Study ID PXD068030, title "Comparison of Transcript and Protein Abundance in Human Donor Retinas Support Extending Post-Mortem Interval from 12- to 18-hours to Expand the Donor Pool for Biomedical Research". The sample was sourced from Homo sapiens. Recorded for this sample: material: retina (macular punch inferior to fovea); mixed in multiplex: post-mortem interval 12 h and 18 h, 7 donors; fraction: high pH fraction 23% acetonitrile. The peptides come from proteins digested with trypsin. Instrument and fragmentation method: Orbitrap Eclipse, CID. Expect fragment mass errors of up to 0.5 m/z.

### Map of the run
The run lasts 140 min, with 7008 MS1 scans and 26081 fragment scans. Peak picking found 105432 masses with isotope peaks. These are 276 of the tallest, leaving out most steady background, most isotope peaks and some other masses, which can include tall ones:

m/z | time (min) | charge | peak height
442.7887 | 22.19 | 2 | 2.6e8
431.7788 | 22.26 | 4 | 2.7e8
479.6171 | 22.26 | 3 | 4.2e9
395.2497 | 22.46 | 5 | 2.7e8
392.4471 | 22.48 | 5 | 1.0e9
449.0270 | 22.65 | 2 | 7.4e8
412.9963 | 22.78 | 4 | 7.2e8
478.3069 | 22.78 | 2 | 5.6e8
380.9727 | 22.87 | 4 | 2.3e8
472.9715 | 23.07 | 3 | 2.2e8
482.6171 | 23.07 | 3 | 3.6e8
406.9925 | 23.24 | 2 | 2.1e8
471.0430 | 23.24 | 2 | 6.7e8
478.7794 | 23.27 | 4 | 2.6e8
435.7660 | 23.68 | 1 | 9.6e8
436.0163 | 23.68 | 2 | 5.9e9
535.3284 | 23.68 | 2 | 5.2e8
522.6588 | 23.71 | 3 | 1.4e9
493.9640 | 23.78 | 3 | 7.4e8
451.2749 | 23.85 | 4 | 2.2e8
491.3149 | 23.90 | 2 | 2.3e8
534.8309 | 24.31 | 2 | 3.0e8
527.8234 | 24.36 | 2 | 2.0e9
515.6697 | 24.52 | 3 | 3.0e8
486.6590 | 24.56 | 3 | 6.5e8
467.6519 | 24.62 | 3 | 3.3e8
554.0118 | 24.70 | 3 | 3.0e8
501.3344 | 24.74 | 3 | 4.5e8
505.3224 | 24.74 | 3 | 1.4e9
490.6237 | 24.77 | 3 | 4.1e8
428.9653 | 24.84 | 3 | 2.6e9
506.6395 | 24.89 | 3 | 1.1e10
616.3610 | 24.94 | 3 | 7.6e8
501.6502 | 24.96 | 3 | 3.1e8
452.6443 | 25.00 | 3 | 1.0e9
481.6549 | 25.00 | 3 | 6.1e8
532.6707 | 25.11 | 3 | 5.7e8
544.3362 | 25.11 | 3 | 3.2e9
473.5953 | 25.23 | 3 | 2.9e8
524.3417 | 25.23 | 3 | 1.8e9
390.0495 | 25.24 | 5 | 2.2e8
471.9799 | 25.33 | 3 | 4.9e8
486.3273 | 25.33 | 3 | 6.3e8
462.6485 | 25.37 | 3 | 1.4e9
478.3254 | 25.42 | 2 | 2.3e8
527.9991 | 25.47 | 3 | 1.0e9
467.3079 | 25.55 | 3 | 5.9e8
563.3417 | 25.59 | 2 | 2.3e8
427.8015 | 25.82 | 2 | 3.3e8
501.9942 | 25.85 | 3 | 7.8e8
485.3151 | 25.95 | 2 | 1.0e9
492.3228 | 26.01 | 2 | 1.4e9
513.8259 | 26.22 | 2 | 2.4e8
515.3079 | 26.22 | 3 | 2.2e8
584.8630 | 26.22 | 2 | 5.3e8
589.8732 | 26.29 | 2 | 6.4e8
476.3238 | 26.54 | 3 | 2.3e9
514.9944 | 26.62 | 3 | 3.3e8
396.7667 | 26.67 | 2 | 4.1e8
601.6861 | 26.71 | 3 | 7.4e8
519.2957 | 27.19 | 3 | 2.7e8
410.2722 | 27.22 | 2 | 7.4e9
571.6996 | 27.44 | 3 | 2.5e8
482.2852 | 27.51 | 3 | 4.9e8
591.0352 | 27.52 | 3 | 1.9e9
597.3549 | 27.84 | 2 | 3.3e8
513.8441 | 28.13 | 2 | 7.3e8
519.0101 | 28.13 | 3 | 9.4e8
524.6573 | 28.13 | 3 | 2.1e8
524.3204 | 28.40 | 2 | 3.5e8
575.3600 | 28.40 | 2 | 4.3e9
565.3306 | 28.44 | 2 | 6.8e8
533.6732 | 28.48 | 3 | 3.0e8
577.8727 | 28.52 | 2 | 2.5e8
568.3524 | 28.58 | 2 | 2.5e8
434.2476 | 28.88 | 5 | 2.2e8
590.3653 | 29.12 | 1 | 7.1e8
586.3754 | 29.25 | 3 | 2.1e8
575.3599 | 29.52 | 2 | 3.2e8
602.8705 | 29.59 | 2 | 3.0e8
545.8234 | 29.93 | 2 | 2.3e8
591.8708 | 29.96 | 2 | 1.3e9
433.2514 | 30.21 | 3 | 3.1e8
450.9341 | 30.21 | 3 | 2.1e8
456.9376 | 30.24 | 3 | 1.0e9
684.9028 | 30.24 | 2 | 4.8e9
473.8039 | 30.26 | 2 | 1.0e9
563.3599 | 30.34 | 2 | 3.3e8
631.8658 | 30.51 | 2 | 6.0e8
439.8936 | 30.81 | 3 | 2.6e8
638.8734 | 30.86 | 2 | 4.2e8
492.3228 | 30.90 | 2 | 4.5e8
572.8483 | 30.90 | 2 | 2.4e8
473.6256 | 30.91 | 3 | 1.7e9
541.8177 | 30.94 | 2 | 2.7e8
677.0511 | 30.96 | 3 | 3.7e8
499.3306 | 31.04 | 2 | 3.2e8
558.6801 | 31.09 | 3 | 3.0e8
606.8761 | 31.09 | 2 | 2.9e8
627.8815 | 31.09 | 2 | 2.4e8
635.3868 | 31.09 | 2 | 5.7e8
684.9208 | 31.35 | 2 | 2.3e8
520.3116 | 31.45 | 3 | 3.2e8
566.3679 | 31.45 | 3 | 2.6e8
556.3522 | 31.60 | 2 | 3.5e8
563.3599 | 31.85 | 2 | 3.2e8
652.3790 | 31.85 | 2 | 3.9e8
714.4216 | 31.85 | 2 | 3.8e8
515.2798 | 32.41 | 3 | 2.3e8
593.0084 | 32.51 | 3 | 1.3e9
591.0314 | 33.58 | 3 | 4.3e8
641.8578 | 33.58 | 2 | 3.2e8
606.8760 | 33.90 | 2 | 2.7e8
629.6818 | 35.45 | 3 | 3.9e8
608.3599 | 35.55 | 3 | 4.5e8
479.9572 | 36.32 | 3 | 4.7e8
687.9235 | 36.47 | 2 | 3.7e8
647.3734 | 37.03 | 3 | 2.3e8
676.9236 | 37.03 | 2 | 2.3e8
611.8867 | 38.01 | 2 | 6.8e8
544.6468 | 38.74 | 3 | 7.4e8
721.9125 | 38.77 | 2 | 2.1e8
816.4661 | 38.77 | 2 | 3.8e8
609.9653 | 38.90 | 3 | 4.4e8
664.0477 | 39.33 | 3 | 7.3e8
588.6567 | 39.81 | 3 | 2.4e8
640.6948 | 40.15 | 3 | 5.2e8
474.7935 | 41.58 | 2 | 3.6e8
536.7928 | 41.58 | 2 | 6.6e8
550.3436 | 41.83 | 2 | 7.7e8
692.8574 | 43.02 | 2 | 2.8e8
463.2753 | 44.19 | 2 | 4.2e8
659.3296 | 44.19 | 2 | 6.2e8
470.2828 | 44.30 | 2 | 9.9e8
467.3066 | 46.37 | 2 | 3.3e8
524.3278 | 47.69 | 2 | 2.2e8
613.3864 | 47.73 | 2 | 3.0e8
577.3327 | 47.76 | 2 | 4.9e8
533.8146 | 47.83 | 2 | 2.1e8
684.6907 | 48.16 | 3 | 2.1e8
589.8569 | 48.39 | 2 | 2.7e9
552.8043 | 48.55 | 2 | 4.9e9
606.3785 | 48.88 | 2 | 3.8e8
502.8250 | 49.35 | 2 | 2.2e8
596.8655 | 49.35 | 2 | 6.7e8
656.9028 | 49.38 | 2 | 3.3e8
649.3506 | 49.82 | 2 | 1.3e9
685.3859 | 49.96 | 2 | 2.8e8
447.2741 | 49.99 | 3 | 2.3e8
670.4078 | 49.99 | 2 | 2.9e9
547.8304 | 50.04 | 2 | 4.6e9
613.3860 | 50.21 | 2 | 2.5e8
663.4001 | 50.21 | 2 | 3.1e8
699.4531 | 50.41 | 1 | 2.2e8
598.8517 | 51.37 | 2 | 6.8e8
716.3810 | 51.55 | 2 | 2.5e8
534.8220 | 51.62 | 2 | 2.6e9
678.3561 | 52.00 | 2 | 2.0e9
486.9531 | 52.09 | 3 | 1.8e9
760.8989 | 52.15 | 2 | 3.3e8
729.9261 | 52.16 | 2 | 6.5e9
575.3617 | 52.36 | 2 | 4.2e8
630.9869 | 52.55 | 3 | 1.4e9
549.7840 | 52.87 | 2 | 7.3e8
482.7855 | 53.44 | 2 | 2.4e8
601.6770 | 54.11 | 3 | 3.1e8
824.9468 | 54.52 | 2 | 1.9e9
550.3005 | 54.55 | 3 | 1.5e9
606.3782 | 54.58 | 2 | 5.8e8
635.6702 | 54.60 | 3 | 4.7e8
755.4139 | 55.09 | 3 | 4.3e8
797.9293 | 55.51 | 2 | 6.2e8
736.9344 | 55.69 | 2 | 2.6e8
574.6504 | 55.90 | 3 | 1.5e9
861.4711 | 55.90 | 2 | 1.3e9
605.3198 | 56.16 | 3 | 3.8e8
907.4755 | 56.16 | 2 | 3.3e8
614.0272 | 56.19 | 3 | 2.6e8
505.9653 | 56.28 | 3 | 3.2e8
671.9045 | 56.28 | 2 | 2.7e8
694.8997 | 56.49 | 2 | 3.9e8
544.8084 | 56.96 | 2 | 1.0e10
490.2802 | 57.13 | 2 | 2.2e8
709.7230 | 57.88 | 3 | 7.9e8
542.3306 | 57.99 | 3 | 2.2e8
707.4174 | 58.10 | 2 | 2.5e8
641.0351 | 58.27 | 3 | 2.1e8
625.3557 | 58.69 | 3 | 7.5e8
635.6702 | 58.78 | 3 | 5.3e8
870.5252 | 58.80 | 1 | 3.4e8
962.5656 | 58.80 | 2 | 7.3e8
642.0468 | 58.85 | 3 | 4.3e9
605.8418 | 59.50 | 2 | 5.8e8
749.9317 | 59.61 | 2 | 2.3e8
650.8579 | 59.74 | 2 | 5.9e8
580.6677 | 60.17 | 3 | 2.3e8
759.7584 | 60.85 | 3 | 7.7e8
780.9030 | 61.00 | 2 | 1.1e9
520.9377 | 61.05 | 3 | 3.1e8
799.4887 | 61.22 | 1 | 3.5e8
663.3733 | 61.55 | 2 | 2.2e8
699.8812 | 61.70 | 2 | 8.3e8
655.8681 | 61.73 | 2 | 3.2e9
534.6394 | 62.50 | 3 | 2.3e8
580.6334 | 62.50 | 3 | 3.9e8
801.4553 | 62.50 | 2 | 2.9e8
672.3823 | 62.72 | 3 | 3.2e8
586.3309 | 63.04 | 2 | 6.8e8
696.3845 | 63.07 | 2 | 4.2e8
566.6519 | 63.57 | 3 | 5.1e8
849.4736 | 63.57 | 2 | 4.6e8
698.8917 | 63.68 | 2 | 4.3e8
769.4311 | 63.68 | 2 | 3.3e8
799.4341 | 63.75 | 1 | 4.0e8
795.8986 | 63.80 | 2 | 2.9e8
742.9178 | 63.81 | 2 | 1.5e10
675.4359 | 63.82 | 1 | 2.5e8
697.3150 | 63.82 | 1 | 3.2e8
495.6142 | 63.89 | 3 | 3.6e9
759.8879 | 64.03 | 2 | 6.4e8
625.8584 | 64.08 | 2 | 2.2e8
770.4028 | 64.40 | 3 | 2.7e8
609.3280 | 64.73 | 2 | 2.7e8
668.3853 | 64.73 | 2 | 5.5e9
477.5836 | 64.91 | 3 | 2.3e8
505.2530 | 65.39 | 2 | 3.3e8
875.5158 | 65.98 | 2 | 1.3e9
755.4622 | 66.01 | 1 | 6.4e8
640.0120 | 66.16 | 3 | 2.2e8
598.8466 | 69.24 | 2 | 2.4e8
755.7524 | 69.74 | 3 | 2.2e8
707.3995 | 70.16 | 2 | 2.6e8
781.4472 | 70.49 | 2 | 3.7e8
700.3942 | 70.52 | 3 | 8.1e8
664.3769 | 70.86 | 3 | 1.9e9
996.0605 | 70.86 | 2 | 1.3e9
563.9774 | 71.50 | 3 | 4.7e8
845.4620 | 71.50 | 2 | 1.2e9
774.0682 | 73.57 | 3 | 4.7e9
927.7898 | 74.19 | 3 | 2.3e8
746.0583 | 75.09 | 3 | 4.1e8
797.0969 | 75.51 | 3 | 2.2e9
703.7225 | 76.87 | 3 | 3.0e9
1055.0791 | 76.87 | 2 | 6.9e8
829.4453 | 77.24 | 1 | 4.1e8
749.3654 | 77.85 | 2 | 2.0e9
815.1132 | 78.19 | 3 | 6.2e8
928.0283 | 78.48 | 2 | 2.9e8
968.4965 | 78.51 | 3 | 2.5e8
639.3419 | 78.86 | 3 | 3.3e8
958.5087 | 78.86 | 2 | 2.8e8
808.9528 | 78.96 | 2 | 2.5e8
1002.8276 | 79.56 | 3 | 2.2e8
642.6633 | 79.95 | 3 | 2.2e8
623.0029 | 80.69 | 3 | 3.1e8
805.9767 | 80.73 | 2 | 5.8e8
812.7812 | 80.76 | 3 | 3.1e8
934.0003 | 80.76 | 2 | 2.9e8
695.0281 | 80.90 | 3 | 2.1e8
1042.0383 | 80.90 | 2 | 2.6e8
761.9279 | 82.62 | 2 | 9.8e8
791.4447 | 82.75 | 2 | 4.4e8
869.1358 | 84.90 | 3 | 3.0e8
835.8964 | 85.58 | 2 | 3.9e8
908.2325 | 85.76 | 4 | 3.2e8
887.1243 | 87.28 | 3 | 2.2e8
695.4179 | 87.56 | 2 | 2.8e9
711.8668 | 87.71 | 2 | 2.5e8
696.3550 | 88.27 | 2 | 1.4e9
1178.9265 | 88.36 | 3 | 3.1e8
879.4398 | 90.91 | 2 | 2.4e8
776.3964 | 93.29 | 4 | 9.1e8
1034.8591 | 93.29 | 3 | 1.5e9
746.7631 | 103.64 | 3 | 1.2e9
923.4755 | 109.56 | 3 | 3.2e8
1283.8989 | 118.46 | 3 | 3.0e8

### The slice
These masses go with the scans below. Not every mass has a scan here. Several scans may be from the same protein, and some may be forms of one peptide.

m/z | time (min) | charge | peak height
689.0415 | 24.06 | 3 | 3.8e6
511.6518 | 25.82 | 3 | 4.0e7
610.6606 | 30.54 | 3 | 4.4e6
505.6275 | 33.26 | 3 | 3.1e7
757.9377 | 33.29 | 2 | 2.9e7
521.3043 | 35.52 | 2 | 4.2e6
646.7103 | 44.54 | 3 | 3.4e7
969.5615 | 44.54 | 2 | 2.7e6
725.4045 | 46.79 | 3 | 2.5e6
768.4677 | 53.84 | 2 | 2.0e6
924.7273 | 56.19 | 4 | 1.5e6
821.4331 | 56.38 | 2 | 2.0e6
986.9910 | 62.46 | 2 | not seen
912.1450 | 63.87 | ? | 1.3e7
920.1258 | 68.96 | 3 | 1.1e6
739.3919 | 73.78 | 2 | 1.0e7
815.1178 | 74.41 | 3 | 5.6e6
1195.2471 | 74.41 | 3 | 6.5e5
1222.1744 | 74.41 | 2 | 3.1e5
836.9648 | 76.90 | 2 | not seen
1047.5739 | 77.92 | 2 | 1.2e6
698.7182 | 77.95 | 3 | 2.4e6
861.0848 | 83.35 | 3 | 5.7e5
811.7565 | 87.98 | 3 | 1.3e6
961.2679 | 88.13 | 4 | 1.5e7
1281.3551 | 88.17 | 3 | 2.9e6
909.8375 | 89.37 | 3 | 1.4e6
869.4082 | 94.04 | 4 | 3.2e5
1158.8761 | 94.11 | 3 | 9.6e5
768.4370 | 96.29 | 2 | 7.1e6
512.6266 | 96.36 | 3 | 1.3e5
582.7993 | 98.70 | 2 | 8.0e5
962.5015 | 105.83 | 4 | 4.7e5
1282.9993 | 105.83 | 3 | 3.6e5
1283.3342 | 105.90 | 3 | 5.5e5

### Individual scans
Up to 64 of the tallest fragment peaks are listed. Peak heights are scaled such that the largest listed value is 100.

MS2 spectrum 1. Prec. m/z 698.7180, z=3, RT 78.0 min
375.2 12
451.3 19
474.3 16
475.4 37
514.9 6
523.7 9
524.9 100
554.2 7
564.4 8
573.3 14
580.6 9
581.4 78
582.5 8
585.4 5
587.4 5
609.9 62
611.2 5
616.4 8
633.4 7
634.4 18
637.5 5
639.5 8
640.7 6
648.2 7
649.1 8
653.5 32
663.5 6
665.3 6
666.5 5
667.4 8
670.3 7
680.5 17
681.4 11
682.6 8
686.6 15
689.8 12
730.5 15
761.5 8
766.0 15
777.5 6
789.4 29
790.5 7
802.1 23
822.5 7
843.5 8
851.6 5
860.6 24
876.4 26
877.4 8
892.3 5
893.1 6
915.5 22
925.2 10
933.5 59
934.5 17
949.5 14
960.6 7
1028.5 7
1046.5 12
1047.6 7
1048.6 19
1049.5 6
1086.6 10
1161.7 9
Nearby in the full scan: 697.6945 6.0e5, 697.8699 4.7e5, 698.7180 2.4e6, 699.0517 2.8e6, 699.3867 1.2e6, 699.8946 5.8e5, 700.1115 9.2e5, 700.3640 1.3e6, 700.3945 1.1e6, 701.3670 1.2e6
Best candidate: (tmtpro)-ESIPFAVIGSN(deam)TVVEAR
Probability correct: 95%
Protein: Septin-4 (SEPTIN4, O43236)
Annotated peaks: 375.2 y3, 474.3 y4, 475.4 b6²⁺, 523.7 y10²⁺, 524.9 b7²⁺, 573.3 y5, 581.4 b8²⁺, 609.9 b9²⁺, 616.4 b3-H2O, 634.4 b3, 653.5 b10²⁺, 761.5 b12²⁺, 789.4 y7, 790.5 y7+i, 802.1 b13-H2O²⁺, 851.6 b14-H2O²⁺, 860.6 b14²⁺, 876.4 y8, 877.4 y8+i, 915.5 y9-H2O, 925.2 b15²⁺, 933.5 y9, 934.5 y9+i, 949.5 b6, 960.6 b16²⁺, 1028.5 y10-H2O, 1046.5 y10, 1047.6 y10+i, 1048.6 b7, 1049.5 b7+i, 1161.7 b8

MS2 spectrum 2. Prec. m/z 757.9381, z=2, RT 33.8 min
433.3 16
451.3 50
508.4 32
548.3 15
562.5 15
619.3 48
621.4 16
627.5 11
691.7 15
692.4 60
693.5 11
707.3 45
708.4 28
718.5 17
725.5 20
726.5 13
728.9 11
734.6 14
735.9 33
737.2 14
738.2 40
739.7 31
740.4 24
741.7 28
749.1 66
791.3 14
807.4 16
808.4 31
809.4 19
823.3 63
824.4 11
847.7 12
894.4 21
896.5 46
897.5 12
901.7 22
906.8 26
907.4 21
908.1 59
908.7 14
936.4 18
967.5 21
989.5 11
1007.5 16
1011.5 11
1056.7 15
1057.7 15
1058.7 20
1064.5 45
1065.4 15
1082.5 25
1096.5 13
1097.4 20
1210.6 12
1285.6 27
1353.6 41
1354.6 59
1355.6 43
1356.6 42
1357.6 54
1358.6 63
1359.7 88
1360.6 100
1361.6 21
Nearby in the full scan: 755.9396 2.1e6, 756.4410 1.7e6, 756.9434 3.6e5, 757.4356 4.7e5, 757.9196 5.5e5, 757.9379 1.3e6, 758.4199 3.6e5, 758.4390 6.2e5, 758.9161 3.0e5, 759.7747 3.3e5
Best candidate: (tmtpro)-QADSTSIGK(tmtpro)
Probability correct: 99%
Protein: G protein-regulated inducer of neurite outgrowth 1 (GPRIN1, Q7Z2K8)
Annotated peaks: 433.3 b1, 451.3 y1, 508.4 y2, 619.3 b3, 621.4 y3, 708.4 y4, 749.1 precursor-H2O²⁺, 807.4 b5, 894.4 b6, 896.5 y6, 897.5 y6+i, 989.5 b7-H2O, 1007.5 b7, 1011.5 y7, 1064.5 b8, 1065.4 b8+i, 1082.5 y8

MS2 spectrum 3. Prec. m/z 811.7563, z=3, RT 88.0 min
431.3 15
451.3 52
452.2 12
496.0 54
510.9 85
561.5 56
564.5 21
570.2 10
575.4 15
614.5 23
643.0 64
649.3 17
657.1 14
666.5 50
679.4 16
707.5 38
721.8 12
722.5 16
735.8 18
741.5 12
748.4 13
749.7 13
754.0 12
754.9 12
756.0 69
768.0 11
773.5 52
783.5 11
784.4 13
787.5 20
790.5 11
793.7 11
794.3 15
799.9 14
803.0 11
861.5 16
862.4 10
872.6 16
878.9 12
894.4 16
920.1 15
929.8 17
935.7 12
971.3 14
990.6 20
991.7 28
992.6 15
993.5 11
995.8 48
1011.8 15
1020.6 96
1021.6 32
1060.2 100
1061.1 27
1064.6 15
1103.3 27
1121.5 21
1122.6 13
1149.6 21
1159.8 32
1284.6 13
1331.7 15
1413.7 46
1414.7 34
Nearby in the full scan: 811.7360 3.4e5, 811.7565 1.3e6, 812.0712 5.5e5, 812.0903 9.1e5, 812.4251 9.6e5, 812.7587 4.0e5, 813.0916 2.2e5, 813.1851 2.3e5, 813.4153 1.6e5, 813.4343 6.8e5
Best candidate: (tmtpro)-AMQIIEMYEPDEDLK(tmtpro)
Probability correct: 99%
Protein: 1-phosphatidylinositol 4,5-bisphosphate phosphodiesterase beta-4 (PLCB4, Q15147)
Annotated peaks: 451.3 y1, 452.2 y1+i, 496.0 b6²⁺, 510.9 y6²⁺, 561.5 b7²⁺, 564.5 y2, 575.4 y7²⁺, 643.0 b8²⁺, 657.1 y8²⁺, 679.4 y3, 707.5 b9²⁺, 722.5 y9²⁺, 748.4 b4, 756.0 b10²⁺, 790.5 y4-H2O, 861.5 b5, 862.4 b5+i, 935.7 b13²⁺, 990.6 b6, 1020.6 y6, 1021.6 y6+i, 1121.5 b7, 1122.6 b7+i, 1149.6 y7, 1284.6 b8, 1413.7 b9, 1414.7 b9+i

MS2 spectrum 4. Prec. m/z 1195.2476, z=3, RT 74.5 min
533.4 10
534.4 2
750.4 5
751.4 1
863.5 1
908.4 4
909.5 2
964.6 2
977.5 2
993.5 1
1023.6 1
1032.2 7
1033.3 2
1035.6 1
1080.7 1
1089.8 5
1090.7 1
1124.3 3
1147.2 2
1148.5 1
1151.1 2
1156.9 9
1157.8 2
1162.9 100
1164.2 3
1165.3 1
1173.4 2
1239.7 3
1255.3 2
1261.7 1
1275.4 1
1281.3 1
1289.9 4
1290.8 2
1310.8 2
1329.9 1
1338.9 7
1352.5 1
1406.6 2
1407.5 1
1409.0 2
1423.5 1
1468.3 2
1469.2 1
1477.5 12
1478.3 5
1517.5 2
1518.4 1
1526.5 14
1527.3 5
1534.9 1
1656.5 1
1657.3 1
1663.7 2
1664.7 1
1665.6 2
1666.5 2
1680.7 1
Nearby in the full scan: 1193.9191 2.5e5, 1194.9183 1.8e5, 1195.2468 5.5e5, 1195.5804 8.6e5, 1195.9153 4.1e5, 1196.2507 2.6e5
Best candidate: (tmtpro)-LDPYDS(ph)SEDDK(tmtpro)EYVGFATLPNQVHR
Probability correct: 70%
Runners-up: (tmtpro)-LDPYDSS(ph)EDDK(tmtpro)EYVGFATLPNQVHR (25%)
Protein: Septin-4 (SEPTIN4, O43236)
Annotated peaks under the best match: 533.4 b2, 534.4 b2+i, 750.4 y6, 751.4 y6+i, 908.4 b5, 909.5 b5+i, 1032.2 y15²⁺, 1089.8 y16²⁺, 1124.3 b14-H3PO4²⁺, 1162.9 precursor-H3PO4³⁺, 1164.2 b14-H2O²⁺, 1239.7 y11, 1255.3 y19²⁺, 1289.9 y20-H3PO4²⁺, 1477.5 y23-H3PO4²⁺ or y22²⁺, 1526.5 y23²⁺

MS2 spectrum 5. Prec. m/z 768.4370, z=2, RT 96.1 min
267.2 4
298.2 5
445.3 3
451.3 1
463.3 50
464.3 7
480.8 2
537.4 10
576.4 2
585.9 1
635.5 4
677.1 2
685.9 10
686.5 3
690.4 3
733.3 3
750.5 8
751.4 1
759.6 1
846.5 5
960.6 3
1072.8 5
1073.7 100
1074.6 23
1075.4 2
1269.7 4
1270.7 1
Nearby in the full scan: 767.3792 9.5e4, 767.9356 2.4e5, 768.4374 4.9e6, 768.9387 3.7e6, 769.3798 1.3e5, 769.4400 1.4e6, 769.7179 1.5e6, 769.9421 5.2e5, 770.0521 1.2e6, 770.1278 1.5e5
Best candidate: (tmtpro)-AEVEINIPVTF
Probability correct: 99%
Protein: Retinoid isomerohydrolase (RPE65, Q16518)
Annotated peaks: 267.2 y2, 445.3 y4-H2O, 463.3 y4, 464.3 y4+i, 690.4 y6, 733.3 b4, 846.5 b5, 960.6 b6, 1073.7 b7, 1074.6 b7+i, 1269.7 b9, 1270.7 b9+i

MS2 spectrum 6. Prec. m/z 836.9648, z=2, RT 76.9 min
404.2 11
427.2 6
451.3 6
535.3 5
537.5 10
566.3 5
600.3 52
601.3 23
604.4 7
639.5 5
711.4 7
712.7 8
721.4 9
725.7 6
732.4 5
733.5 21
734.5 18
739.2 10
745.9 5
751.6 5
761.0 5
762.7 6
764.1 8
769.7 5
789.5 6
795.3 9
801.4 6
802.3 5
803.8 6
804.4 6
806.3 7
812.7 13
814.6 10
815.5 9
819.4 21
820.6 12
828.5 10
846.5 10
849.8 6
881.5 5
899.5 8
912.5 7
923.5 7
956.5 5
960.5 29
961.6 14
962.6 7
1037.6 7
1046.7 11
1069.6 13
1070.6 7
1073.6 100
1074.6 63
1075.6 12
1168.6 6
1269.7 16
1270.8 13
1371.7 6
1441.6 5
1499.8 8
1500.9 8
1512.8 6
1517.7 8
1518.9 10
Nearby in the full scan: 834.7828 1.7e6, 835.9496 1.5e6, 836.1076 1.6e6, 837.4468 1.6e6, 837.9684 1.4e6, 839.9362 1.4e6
Against scan 5, the neutral mass is about 137.06 Da heavier. The peaks in common include scan 5's b4, b5, b6, b7 and b9. Moved by the same mass: scan 5's y2 to 404.2 (y3 here), y4 to 600.3 (y5 here).
Best candidate: (tmtpro)-AEVEINIPVTFH
Probability correct: 99%
Protein: Retinoid isomerohydrolase (RPE65, Q16518)
Annotated peaks: 404.2 y3, 535.3 y9²⁺, 600.3 y5, 601.3 y5+i, 604.4 b3, 733.5 b4, 846.5 b5, 923.5 y8-NH3, 960.5 b6, 961.6 b6+i, 1069.6 y9, 1070.6 y9+i, 1073.6 b7, 1074.6 b7+i, 1168.6 y10, 1269.7 b9, 1270.8 b9+i, 1499.8 b11-H2O, 1500.9 b11-NH3, 1517.7 b11

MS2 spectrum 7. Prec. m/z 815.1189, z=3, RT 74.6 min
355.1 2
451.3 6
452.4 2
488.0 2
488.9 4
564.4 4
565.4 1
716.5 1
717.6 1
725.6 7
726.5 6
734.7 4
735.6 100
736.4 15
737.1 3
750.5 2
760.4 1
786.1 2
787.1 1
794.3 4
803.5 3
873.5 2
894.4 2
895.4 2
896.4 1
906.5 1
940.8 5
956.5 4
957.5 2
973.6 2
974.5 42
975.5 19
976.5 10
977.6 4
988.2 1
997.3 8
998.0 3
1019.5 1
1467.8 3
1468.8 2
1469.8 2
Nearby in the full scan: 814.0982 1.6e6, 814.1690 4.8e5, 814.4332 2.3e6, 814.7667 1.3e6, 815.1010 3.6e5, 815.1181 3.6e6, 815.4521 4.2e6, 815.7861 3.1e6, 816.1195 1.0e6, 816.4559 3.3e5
Best candidate: (tmtpro)-DGPN(deam)ALTPPPTTPEWIK(tmtpro)
Probability correct: 85%
Protein: Sodium/potassium-transporting ATPase subunit alpha-1 (ATP1A1, P05023)
Annotated peaks: 451.3 y1, 452.4 y1+i, 488.0 b7²⁺, 488.9 y5²⁺, 564.4 y2, 565.4 y2+i, 725.6 b12-H2O²⁺, 734.7 b12²⁺, 735.6 y10²⁺, 750.5 y3, 760.4 b5, 786.1 y11²⁺, 873.5 b6, 940.8 b15²⁺, 956.5 b7-H2O, 974.5 b7, 975.5 b7+i, 997.3 b16²⁺, 1467.8 b12, 1468.8 b12+i, 1469.8 y10

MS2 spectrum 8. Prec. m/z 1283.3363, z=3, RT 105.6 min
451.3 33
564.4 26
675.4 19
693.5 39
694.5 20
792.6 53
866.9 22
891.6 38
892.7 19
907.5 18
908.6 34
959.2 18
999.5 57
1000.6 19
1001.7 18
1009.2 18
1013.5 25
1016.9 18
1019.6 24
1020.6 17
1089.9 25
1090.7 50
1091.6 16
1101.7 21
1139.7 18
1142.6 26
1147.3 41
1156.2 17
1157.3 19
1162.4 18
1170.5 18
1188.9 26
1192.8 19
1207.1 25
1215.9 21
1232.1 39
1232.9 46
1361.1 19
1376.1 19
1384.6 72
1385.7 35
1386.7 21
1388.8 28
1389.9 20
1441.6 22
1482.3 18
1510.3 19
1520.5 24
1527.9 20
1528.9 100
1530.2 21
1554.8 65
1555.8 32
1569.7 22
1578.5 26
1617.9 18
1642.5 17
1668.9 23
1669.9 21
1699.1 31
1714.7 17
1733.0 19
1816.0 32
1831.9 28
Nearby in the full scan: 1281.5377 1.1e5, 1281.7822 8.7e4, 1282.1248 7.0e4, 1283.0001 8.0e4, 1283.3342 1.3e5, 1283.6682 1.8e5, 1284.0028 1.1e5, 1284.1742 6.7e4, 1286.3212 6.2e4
Best candidate: (tmtpro)-SYEDDVEELGLNFTVVNNDLGEAQVVELK(tmtpro) picked at isotope +1
Probability correct: 95%
Protein: Ubiquitin-protein ligase E3C (UBE3C, Q15386)
Annotated peaks: 451.3 y1, 564.4 y2, 675.4 y3-H2O, 693.5 y3, 694.5 y3+i, 792.6 y4, 891.6 y5, 892.7 y5+i, 907.5 y14-H2O²⁺, 908.6 b13²⁺, 959.2 b14²⁺, 999.5 b15-H2O²⁺, 1013.5 b6, 1016.9 y16²⁺, 1019.6 y6, 1020.6 y6+i, 1090.7 y7, 1091.6 y7+i, 1142.6 b7, 1147.3 y18²⁺, 1232.1 y20²⁺, 1384.6 b9, 1385.7 b9+i, 1389.9 y10, 1441.6 b10, 1554.8 b11, 1555.8 b11+i, 1642.5 b27²⁺, 1668.9 b12, 1669.9 b12+i, 1699.1 b28²⁺, 1733.0 y13, 1816.0 b13, 1831.9 y14

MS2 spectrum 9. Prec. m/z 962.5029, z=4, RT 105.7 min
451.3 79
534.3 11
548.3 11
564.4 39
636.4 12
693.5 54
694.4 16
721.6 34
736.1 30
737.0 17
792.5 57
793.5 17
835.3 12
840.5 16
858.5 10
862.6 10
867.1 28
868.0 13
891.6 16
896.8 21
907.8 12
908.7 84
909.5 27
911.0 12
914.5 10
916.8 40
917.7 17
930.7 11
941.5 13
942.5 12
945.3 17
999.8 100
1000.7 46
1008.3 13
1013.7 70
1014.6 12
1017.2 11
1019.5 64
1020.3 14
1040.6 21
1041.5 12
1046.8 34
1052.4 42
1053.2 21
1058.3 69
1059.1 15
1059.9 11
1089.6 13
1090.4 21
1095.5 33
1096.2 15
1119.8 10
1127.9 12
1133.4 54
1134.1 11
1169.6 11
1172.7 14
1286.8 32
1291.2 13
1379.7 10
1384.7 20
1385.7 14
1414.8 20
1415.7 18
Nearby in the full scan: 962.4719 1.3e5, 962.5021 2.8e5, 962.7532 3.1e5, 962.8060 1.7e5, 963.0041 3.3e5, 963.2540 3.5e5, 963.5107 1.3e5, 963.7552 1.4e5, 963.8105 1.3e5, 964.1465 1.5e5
Best candidate: (tmtpro)-SYEDDVEELGLNFTVVNNDLGEAQVVELK(tmtpro)
Probability correct: 90%
Protein: Ubiquitin-protein ligase E3C (UBE3C, Q15386)
Annotated peaks: 451.3 y1, 564.4 y2, 693.5 y3, 694.4 y3+i, 792.5 y4, 793.5 y4+i, 867.1 y13²⁺, 891.6 y5, 914.5 b5, 916.8 y14²⁺, 999.8 b15-H2O²⁺, 1019.5 y6, 1058.3 b16²⁺, 1090.4 y17²⁺, 1384.7 b9, 1385.7 b9+i, 1414.8 b23²⁺

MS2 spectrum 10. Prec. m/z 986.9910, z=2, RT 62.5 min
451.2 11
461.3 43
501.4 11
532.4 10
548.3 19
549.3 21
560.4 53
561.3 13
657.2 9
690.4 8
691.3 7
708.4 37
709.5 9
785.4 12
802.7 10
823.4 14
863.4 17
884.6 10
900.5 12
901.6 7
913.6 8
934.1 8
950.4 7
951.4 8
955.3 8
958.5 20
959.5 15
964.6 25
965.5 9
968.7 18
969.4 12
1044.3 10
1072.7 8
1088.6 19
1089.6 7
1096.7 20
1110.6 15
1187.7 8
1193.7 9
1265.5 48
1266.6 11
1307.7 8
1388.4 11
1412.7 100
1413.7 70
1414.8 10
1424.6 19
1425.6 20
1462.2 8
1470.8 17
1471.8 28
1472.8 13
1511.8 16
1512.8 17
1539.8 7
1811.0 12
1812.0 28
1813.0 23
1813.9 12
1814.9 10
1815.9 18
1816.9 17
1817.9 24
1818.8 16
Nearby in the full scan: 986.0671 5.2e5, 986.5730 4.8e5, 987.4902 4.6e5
Best candidate: (tmtpro)-EDWQTWDC(cam)PK(tmtpro)
Probability correct: 99%
Protein: Prolyl endopeptidase FAP (FAP, Q12884)
Annotated peaks: 451.2 y1, 548.3 y2, 549.3 b2, 690.4 y3-H2O, 708.4 y3, 709.5 y3+i, 823.4 y4, 863.4 b4, 1110.6 y6, 1265.5 b7, 1266.6 b7+i, 1424.6 y8, 1425.6 b8, 1539.8 y9

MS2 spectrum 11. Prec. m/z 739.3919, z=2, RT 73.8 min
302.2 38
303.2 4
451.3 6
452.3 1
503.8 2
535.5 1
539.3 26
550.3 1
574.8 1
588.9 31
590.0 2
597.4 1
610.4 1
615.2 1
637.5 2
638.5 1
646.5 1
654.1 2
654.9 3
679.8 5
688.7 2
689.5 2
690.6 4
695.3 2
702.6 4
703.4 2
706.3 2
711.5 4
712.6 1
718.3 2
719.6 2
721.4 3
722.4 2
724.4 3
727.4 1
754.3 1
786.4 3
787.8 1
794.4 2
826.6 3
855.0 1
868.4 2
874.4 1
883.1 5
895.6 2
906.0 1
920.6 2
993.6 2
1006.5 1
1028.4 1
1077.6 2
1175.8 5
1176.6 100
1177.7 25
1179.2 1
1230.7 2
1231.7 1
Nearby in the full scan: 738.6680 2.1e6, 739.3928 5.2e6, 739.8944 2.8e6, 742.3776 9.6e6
Best candidate: (tmtpro)-AAYNPGQAVPW
Probability correct: 99%
Protein: Cell cycle and apoptosis regulator protein 2 (CCAR2, Q8N163)
Annotated peaks: 302.2 y2, 706.3 b4-H2O, 724.4 b4, 1176.6 b9, 1177.7 b9+i

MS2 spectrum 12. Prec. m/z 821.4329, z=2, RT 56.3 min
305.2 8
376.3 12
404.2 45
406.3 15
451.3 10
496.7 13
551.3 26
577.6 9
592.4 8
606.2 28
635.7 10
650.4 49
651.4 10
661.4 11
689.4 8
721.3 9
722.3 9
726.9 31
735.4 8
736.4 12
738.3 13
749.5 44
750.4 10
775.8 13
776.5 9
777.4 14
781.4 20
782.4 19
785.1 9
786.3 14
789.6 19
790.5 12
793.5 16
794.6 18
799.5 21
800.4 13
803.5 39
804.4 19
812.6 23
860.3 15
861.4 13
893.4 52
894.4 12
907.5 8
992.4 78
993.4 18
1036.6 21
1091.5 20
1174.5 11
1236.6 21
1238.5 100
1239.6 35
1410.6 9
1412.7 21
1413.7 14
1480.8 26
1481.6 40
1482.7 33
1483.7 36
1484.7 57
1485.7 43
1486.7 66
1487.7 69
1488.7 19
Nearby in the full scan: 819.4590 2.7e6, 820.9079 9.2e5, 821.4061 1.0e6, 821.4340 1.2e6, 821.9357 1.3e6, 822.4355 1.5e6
Best candidate: (tmtpro)-VFVVGTEAEAC(cam)R
Probability correct: 99%
Protein: Splicing factor, arginine/serine-rich 19 (SCAF1, Q9H7N4)
Annotated peaks: 376.3 a1, 404.2 b1, 406.3 y3, 496.7 y9²⁺, 551.3 b2, 606.2 y5, 650.4 b3, 651.4 b3+i, 735.4 y6, 749.5 b4, 750.4 b4+i, 812.6 precursor-H2O²⁺, 893.4 y8, 894.4 y8+i, 907.5 b6, 992.4 y9, 993.4 y9+i, 1036.6 b7, 1091.5 y10, 1236.6 b9, 1238.5 y11, 1239.6 y11+i

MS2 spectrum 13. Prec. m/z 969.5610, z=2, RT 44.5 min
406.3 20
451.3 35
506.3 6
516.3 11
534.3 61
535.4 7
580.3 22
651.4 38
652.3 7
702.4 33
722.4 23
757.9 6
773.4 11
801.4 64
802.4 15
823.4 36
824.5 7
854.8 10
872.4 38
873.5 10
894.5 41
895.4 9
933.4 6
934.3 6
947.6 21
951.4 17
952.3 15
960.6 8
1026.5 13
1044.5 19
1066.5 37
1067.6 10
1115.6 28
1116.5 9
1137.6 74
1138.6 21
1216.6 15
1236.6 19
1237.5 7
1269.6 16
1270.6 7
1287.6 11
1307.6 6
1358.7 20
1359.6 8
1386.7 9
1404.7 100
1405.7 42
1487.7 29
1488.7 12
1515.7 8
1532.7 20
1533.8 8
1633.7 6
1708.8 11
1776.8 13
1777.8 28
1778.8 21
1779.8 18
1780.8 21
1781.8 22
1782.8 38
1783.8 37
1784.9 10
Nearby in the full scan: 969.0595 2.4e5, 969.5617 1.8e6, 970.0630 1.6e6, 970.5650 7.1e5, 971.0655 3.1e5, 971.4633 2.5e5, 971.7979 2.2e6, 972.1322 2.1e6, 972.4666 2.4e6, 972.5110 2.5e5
Best candidate: (tmtpro)-TQPAVATAATAAEK(tmtpro)
Probability correct: 99%
Protein: Methyl-CpG-binding protein 2 (MECP2, P51608)
Annotated peaks: 406.3 b1, 451.3 y1, 506.3 a2, 516.3 b2-H2O, 534.3 b2, 535.4 b2+i, 580.3 y2, 651.4 y3, 652.3 y3+i, 702.4 b4, 722.4 y4, 757.9 y13-H2O²⁺, 773.4 a5, 801.4 b5, 802.4 b5+i, 823.4 y5, 824.5 y5+i, 872.4 b6, 873.5 b6+i, 894.5 y6, 895.4 y6+i, 960.6 precursor-H2O²⁺, 1026.5 b8-H2O, 1044.5 b8, 1066.5 y8, 1067.6 y8+i, 1115.6 b9, 1116.5 b9+i, 1137.6 y9, 1138.6 y9+i, 1216.6 b10, 1236.6 y10, 1237.5 y10+i, 1269.6 b11-H2O, 1287.6 b11, 1307.6 y11, 1358.7 b12, 1359.6 b12+i, 1386.7 y12-H2O, 1404.7 y12, 1405.7 y12+i, 1487.7 b13, 1488.7 b13+i, 1515.7 y13-NH3, 1532.7 y13, 1533.8 y13+i

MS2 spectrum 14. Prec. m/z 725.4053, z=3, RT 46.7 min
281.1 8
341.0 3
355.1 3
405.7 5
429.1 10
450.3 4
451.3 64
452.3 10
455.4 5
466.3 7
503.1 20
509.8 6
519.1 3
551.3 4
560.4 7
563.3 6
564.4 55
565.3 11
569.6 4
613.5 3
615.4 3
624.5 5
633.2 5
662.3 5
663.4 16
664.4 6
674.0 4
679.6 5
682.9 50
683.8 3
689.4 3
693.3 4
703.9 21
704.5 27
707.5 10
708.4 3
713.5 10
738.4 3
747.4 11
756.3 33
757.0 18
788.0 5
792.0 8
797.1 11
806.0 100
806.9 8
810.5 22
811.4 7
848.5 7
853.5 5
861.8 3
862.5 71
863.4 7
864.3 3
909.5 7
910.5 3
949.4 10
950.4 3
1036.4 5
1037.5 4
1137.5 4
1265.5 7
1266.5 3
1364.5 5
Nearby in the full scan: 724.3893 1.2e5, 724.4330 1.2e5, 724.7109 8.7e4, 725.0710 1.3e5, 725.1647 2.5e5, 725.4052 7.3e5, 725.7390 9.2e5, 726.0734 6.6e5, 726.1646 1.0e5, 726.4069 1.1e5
Best candidate: (tmtpro)-AEGGGATTSTQVM(ox)VIK(tmtpro)
Probability correct: 99%
Protein: Methyl-CpG-binding protein 2 (MECP2, P51608)
Annotated peaks: 405.7 y4²⁺, 451.3 y1, 452.3 y1+i, 455.4 y5²⁺, 466.3 b8-H2O²⁺, 509.8 b9-H2O²⁺, 560.4 b10-H2O²⁺, 564.4 y2, 565.3 y2+i, 613.5 y8²⁺, 633.2 b11²⁺, 663.4 y3, 664.4 y3+i, 682.9 b12²⁺, 747.4 b6 or b13-H2O²⁺, 756.3 b13²⁺, 797.1 b14-H2O²⁺, 806.0 b14²⁺, 810.5 y4, 811.4 y4+i, 848.5 b7, 853.5 b15-H2O²⁺, 862.5 b15²⁺, 909.5 y5, 910.5 y5+i, 949.4 b8, 950.4 b8+i, 1036.4 b9, 1137.5 b10, 1265.5 b11, 1266.5 b11+i, 1364.5 b12

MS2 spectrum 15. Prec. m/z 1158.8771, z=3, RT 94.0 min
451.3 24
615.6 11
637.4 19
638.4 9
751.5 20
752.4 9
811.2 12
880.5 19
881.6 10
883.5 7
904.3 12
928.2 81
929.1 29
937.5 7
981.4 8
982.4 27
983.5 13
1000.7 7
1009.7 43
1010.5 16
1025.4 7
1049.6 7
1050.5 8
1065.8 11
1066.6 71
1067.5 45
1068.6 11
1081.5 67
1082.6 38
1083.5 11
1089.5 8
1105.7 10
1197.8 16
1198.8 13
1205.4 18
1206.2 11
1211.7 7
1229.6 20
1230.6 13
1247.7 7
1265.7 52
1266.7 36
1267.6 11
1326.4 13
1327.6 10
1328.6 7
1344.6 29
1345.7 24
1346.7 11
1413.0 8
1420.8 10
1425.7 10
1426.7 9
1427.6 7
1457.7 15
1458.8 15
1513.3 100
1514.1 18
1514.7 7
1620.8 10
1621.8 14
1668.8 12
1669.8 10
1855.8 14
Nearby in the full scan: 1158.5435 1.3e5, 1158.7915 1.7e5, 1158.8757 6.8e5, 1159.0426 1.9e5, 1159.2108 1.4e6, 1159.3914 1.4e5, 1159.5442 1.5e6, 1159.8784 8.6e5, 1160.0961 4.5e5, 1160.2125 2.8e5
Best candidate: (tmtpro)-SSDEC(cam)VVALC(cam)DQWYLDYGEENWK(tmtpro)
Probability correct: 99%
Protein: Leucine--tRNA ligase, cytoplasmic (LARS1, Q9P2J5)
Annotated peaks: 451.3 y1, 615.6 y7²⁺, 637.4 y2, 638.4 y2+i, 751.5 y3, 752.4 y3+i, 880.5 y4, 881.6 y4+i, 883.5 b5, 904.3 y11²⁺, 928.2 b13²⁺, 982.4 b6, 983.5 b6+i, 1000.7 b14-H2O²⁺, 1009.7 b14²⁺, 1025.4 y13²⁺, 1049.6 y6-NH3, 1066.6 y6, 1067.5 y6+i, 1081.5 b7, 1082.6 b7+i, 1105.7 y14²⁺, 1197.8 y16²⁺, 1205.4 b17²⁺, 1211.7 y7-H2O, 1229.6 y7, 1230.6 y7+i, 1265.7 b9, 1266.7 b9+i, 1344.6 y8, 1345.7 y8+i, 1425.7 b10, 1426.7 b10+i, 1457.7 y9, 1458.8 y9+i, 1620.8 y10, 1668.8 b12, 1669.8 b12+i

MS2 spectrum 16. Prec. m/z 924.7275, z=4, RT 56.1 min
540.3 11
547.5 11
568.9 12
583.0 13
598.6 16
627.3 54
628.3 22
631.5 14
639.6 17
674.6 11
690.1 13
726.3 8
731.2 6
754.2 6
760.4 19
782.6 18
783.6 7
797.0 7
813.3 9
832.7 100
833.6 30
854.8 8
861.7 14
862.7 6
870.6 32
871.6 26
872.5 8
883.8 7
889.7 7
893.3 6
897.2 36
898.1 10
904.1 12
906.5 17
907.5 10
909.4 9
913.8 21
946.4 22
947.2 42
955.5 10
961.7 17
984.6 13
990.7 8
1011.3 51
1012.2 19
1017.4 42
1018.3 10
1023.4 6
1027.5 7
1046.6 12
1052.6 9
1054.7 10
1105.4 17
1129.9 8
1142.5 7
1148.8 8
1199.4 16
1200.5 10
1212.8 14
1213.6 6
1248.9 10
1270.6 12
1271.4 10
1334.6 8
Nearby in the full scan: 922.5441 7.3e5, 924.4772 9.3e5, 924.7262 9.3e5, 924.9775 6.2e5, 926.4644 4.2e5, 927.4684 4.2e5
Best candidate: unidentified

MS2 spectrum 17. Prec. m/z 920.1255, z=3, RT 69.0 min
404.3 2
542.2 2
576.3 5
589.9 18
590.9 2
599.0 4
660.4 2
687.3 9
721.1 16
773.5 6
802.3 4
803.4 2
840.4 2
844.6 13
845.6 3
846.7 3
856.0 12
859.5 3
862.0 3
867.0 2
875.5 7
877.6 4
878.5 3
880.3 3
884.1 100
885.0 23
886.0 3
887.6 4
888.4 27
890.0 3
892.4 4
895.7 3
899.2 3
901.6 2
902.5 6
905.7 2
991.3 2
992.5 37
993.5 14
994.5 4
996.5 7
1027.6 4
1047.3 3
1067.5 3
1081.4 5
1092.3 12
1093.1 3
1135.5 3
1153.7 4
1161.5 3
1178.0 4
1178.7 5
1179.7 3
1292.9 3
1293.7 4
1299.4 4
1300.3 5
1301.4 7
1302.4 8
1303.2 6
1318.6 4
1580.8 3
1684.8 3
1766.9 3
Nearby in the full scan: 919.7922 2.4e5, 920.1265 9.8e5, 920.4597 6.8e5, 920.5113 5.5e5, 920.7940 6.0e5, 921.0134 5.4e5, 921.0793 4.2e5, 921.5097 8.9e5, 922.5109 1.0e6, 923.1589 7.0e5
Best candidate: (tmtpro)-VGDTSLDPNDFDFTVTGR(me)GSPSR
Probability correct: 30%
Protein: Methyl-CpG-binding protein 2 (MECP2, P51608), if the peptide is right
Annotated peaks: 404.3 b1, 576.3 b3, 589.9 y11²⁺ or y16³⁺, 721.1 y13²⁺, 859.5 b6-H2O, 877.6 b6, 884.1 y16²⁺, 992.5 b7, 993.5 b7+i, 1092.3 y20²⁺, 1178.0 y22²⁺, 1178.7 y11, 1179.7 y11+i, 1292.9 b22²⁺, 1293.7 y12, 1318.6 b10, 1580.8 b12, 1766.9 y16

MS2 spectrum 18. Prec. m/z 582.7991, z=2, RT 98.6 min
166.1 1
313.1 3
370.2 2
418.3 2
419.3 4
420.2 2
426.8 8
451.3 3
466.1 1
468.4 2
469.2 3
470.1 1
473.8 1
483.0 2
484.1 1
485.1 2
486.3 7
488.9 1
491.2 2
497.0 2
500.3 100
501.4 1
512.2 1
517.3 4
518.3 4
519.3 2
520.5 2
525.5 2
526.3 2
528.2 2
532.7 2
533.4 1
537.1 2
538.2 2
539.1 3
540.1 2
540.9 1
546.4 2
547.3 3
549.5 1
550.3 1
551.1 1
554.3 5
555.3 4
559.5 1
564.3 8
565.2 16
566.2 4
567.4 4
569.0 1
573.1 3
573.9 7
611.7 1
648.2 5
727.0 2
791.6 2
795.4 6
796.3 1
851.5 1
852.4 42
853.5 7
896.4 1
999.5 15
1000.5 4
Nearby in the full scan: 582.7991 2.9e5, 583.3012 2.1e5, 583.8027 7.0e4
Best candidate: (tmtpro)-VDEFGFF
Probability correct: 95%
Protein: 1-phosphatidylinositol 4,5-bisphosphate phosphodiesterase beta-4 (PLCB4, Q15147)
Annotated peaks: 313.1 y2, 370.2 y3, 517.3 y4, 573.9 precursor-H2O²⁺, 795.4 b4, 796.3 b4+i, 852.4 b5, 853.5 b5+i, 999.5 b6, 1000.5 b6+i

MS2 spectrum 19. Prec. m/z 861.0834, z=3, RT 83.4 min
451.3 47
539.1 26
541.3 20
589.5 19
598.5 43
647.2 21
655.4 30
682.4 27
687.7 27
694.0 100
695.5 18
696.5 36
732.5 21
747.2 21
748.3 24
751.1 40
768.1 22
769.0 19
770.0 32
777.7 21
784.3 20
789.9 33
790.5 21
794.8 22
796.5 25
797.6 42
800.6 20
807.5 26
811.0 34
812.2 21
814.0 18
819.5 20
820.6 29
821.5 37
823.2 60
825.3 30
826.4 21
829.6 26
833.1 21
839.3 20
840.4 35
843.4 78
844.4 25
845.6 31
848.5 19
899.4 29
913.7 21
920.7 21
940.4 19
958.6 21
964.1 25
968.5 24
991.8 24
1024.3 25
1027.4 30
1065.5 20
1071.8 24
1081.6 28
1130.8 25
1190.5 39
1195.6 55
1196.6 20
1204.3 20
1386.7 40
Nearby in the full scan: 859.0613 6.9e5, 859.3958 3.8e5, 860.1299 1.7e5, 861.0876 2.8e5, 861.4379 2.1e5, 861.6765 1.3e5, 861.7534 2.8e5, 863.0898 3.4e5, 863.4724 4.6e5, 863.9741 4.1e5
Best candidate: (tmtpro)-M(ox)VMNN(deam)GLNPVYNEESFVFR
Probability correct: 75%
Runners-up: (tmtpro)-M(ox)VMN(deam)NGLNPVYNEESFVFR (15%); (tmtpro)-MVM(ox)N(deam)NGLNPVYNEESFVFR (5%)
Protein: 1-phosphatidylinositol 4,5-bisphosphate phosphodiesterase beta-4 (PLCB4, Q15147)
Annotated peaks under the best match: 655.4 y5, 682.4 b3, 694.0 y11²⁺, 696.5 b10²⁺, 751.1 y12²⁺, 784.3 y6, 796.5 b4, 807.5 y13²⁺, 899.4 b13²⁺, 964.1 b14²⁺, 968.5 b6, 1027.4 y8, 1065.5 y18²⁺, 1081.6 b7, 1130.8 b17²⁺, 1190.5 y9, 1195.6 b8, 1196.6 b8+i, 1204.3 b18²⁺, 1386.7 y11

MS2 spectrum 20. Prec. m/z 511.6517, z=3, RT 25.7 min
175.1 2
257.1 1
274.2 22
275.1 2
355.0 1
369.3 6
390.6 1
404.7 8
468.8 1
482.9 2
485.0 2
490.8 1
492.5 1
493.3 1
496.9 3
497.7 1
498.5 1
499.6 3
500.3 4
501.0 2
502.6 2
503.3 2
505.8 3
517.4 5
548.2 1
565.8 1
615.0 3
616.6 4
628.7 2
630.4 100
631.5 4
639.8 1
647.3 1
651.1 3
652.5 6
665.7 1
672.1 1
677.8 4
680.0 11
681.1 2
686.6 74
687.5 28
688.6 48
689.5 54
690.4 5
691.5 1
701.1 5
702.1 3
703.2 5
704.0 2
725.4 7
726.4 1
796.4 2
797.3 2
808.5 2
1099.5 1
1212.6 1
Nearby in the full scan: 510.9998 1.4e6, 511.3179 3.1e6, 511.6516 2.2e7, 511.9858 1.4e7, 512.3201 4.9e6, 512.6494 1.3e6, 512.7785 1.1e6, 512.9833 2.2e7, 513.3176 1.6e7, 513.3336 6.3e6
Best candidate: (tmtpro)-K(tmtpro)APQPEVR
Probability correct: 99%
Protein: Retinoid isomerohydrolase (RPE65, Q16518)
Annotated peaks: 175.1 y1, 274.2 y2, 369.3 b1²⁺, 404.7 b2²⁺, 500.3 y4, 505.8 precursor-H2O³⁺, 517.4 b4²⁺, 630.4 b6²⁺, 680.0 b7²⁺, 725.4 y6, 726.4 y6+i, 796.4 y7

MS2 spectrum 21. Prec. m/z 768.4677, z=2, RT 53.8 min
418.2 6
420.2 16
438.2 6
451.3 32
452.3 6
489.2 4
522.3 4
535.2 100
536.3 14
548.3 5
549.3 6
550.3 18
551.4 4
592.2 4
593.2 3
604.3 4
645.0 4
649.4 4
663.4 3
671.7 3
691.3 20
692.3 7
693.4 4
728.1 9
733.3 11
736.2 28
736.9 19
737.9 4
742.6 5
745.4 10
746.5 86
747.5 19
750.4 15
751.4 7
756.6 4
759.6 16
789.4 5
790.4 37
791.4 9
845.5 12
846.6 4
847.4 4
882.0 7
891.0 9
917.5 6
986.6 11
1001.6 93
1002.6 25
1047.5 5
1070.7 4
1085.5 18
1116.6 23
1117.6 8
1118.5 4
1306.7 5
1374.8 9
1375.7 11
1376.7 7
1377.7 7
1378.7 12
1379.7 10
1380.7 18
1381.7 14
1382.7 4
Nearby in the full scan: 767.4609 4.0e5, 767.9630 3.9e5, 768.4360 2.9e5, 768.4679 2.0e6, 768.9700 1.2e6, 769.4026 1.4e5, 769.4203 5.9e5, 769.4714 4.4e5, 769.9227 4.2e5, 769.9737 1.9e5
Best candidate: (tmtpro)-DN(deam)GVVPVVK(tmtpro)
Probability correct: 99%
Protein: Leucine--tRNA ligase, cytoplasmic (LARS1, Q9P2J5)
Annotated peaks: 420.2 b1, 451.3 y1, 452.3 y1+i, 535.2 b2, 536.3 b2+i, 550.3 y2, 551.4 y2+i, 592.2 b3, 649.4 y3, 663.4 a4, 691.3 b4, 692.3 b4+i, 746.5 y4, 747.5 y4+i, 759.6 precursor-H2O²⁺, 790.4 b5, 791.4 b5+i, 845.5 y5, 846.6 y5+i, 986.6 b7, 1001.6 y7, 1002.6 y7+i, 1085.5 b8, 1116.6 y8, 1117.6 y8+i

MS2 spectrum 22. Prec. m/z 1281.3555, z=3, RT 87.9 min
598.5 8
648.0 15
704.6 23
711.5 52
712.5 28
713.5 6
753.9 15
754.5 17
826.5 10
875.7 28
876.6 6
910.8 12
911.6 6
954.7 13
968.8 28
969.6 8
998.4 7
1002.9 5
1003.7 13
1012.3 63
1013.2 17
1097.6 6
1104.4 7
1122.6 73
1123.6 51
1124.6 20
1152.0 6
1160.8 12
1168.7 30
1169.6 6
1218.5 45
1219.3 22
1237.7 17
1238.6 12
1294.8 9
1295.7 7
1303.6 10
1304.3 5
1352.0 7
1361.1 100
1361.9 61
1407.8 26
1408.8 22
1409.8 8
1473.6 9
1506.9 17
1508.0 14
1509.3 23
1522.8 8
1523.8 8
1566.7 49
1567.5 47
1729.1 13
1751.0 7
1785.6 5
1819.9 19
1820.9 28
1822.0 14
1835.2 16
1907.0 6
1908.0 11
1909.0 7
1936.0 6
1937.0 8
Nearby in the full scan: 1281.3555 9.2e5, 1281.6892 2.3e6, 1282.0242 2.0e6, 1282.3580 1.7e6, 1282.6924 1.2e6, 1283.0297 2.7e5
Best candidate: (tmtpro)-K(tmtpro)EEEAVLVGGEWSPSLDGLDPQADPQVLVR
Probability correct: 99%
Protein: Cell cycle and apoptosis regulator protein 2 (CCAR2, Q8N163)
Annotated peaks: 598.5 b5²⁺, 648.0 b6²⁺, 704.6 b7²⁺ or y13²⁺, 711.5 y6, 712.5 y6+i, 753.9 b8²⁺, 826.5 y7, 875.7 b11²⁺, 910.8 y17²⁺, 968.8 b12²⁺, 1012.3 b13²⁺, 1104.4 b15²⁺, 1122.6 y10, 1123.6 y10+i, 1160.8 b16²⁺, 1168.7 y22²⁺, 1218.5 b17²⁺ or y23²⁺, 1237.7 y11, 1238.6 y11+i, 1294.8 b6, 1295.7 b6+i, 1303.6 b19²⁺, 1361.1 b20²⁺, 1407.8 b7 or y13, 1473.6 b22²⁺, 1506.9 b8, 1508.0 b8+i, 1509.3 b23²⁺, 1522.8 y14, 1523.8 y14+i, 1566.7 b24²⁺, 1819.9 y17, 1907.0 y18, 1936.0 b12, 1937.0 b12+i

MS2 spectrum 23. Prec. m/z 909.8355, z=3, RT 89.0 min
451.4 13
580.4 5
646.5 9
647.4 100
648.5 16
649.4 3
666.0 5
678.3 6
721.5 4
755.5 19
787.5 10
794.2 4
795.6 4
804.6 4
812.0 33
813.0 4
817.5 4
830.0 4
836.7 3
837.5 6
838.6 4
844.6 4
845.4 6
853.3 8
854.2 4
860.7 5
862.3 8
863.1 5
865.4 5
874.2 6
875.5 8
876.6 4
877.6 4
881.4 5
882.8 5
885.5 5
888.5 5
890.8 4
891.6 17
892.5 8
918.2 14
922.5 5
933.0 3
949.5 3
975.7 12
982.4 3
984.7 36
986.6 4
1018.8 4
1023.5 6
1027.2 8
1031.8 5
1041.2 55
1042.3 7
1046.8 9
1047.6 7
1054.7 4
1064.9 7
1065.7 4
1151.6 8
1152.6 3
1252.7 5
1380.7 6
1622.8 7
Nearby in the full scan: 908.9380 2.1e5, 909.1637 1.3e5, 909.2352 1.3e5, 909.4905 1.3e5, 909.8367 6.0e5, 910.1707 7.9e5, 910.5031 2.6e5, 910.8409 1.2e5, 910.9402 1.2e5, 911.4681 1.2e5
Best candidate: (tmtpro)-LFLN(deam)ETQTQEITEDIPVK(tmtpro)
Probability correct: 95%
Protein: Isoleucine--tRNA ligase, cytoplasmic (IARS1, P41252)
Annotated peaks: 451.4 y1, 647.4 y3, 648.5 y3+i, 755.5 b10²⁺, 812.0 b11²⁺, 862.3 b12²⁺, 875.5 y5, 876.6 y5+i, 918.2 b13-H2O²⁺, 922.5 b5, 975.7 b14-H2O²⁺, 984.7 b14²⁺, 986.6 y6-H2O, 1023.5 b6, 1041.2 b15²⁺, 1151.6 b7, 1152.6 b7+i, 1252.7 b8, 1380.7 b9, 1622.8 b11

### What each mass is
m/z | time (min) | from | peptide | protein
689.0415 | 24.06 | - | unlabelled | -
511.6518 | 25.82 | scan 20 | (tmtpro)-K(tmtpro)APQPEVR | RPE65
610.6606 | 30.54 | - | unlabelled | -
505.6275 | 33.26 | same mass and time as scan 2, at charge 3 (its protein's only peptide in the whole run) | (tmtpro)-QADSTSIGK(tmtpro) | GPRIN1 (rests on one peptide)
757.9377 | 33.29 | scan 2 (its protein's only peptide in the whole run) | (tmtpro)-QADSTSIGK(tmtpro) | GPRIN1 (rests on one peptide)
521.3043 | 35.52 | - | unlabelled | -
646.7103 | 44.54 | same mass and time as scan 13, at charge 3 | (tmtpro)-TQPAVATAATAAEK(tmtpro) | MECP2
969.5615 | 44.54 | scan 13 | (tmtpro)-TQPAVATAATAAEK(tmtpro) | MECP2
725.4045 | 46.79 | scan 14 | (tmtpro)-AEGGGATTSTQVM(ox)VIK(tmtpro) | MECP2
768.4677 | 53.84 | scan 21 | (tmtpro)-DN(deam)GVVPVVK(tmtpro) | LARS1
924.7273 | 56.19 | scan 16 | unlabelled | -
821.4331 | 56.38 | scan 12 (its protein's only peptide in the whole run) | (tmtpro)-VFVVGTEAEAC(cam)R | SCAF1 (rests on one peptide)
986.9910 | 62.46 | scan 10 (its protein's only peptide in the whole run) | (tmtpro)-EDWQTWDC(cam)PK(tmtpro) | FAP (rests on one peptide)
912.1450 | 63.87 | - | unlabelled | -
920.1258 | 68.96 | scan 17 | (tmtpro)-VGDTSLDPNDFDFTVTGR(me)GSPSR (only a guess) | MECP2, if the peptide is right
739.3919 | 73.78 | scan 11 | (tmtpro)-AAYNPGQAVPW | CCAR2
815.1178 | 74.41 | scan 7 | (tmtpro)-DGPN(deam)ALTPPPTTPEWIK(tmtpro) | ATP1A1
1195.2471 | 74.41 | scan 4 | (tmtpro)-LDPYDS(ph)SEDDK(tmtpro)EYVGFATLPNQVHR (site uncertain) | SEPTIN4
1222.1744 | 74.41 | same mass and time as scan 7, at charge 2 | (tmtpro)-DGPN(deam)ALTPPPTTPEWIK(tmtpro) | ATP1A1
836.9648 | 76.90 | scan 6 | (tmtpro)-AEVEINIPVTFH | RPE65
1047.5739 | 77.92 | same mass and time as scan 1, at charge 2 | (tmtpro)-ESIPFAVIGSN(deam)TVVEAR | SEPTIN4
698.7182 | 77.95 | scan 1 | (tmtpro)-ESIPFAVIGSN(deam)TVVEAR | SEPTIN4
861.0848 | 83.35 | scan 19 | (tmtpro)-M(ox)VMNN(deam)GLNPVYNEESFVFR (site uncertain) | PLCB4
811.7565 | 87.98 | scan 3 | (tmtpro)-AMQIIEMYEPDEDLK(tmtpro) | PLCB4
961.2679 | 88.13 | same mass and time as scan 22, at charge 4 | (tmtpro)-K(tmtpro)EEEAVLVGGEWSPSLDGLDPQADPQVLVR | CCAR2
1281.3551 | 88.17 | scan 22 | (tmtpro)-K(tmtpro)EEEAVLVGGEWSPSLDGLDPQADPQVLVR | CCAR2
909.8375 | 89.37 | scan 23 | (tmtpro)-LFLN(deam)ETQTQEITEDIPVK(tmtpro) | IARS1
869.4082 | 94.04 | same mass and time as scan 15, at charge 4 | (tmtpro)-SSDEC(cam)VVALC(cam)DQWYLDYGEENWK(tmtpro) | LARS1
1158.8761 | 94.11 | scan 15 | (tmtpro)-SSDEC(cam)VVALC(cam)DQWYLDYGEENWK(tmtpro) | LARS1
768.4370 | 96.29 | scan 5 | (tmtpro)-AEVEINIPVTF | RPE65
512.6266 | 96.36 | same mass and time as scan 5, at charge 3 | (tmtpro)-AEVEINIPVTF | RPE65
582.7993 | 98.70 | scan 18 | (tmtpro)-VDEFGFF | PLCB4
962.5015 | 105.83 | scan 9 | (tmtpro)-SYEDDVEELGLNFTVVNNDLGEAQVVELK(tmtpro) | UBE3C
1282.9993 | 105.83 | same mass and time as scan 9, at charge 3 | (tmtpro)-SYEDDVEELGLNFTVVNNDLGEAQVVELK(tmtpro) | UBE3C
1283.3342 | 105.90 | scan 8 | (tmtpro)-SYEDDVEELGLNFTVVNNDLGEAQVVELK(tmtpro) picked at isotope +1 | UBE3C

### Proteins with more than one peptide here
- Scans 1 and 4: 2 peptides of Septin-4 (SEPTIN4, O43236). These scans cover residues 112-136 and 340-356 of its 478 residues.
- Scans 3, 18 and 19: 3 peptides of 1-phosphatidylinositol 4,5-bisphosphate phosphodiesterase beta-4 (PLCB4, Q15147). These scans cover residues 41-47, 268-282 and 742-760 of its 1175 residues.
- Scans 5, 6 and 20: 3 peptides of Retinoid isomerohydrolase (RPE65, Q16518). These scans cover residues 359-366 and 516-527 of its 533 residues.
- Scans 11 and 22: 2 peptides of Cell cycle and apoptosis regulator protein 2 (CCAR2, Q8N163). These scans cover residues 98-108 and 353-382 of its 923 residues.
- Scans 13 and 14: 2 peptides of Methyl-CpG-binding protein 2 (MECP2, P51608). These scans cover residues 234-249 and 436-449 of its 486 residues. Scan 17 may belong here too.
- Scans 15 and 21: 2 peptides of Leucine--tRNA ligase, cytoplasmic (LARS1, Q9P2J5). These scans cover residues 342-350 and 518-540 of its 1176 residues.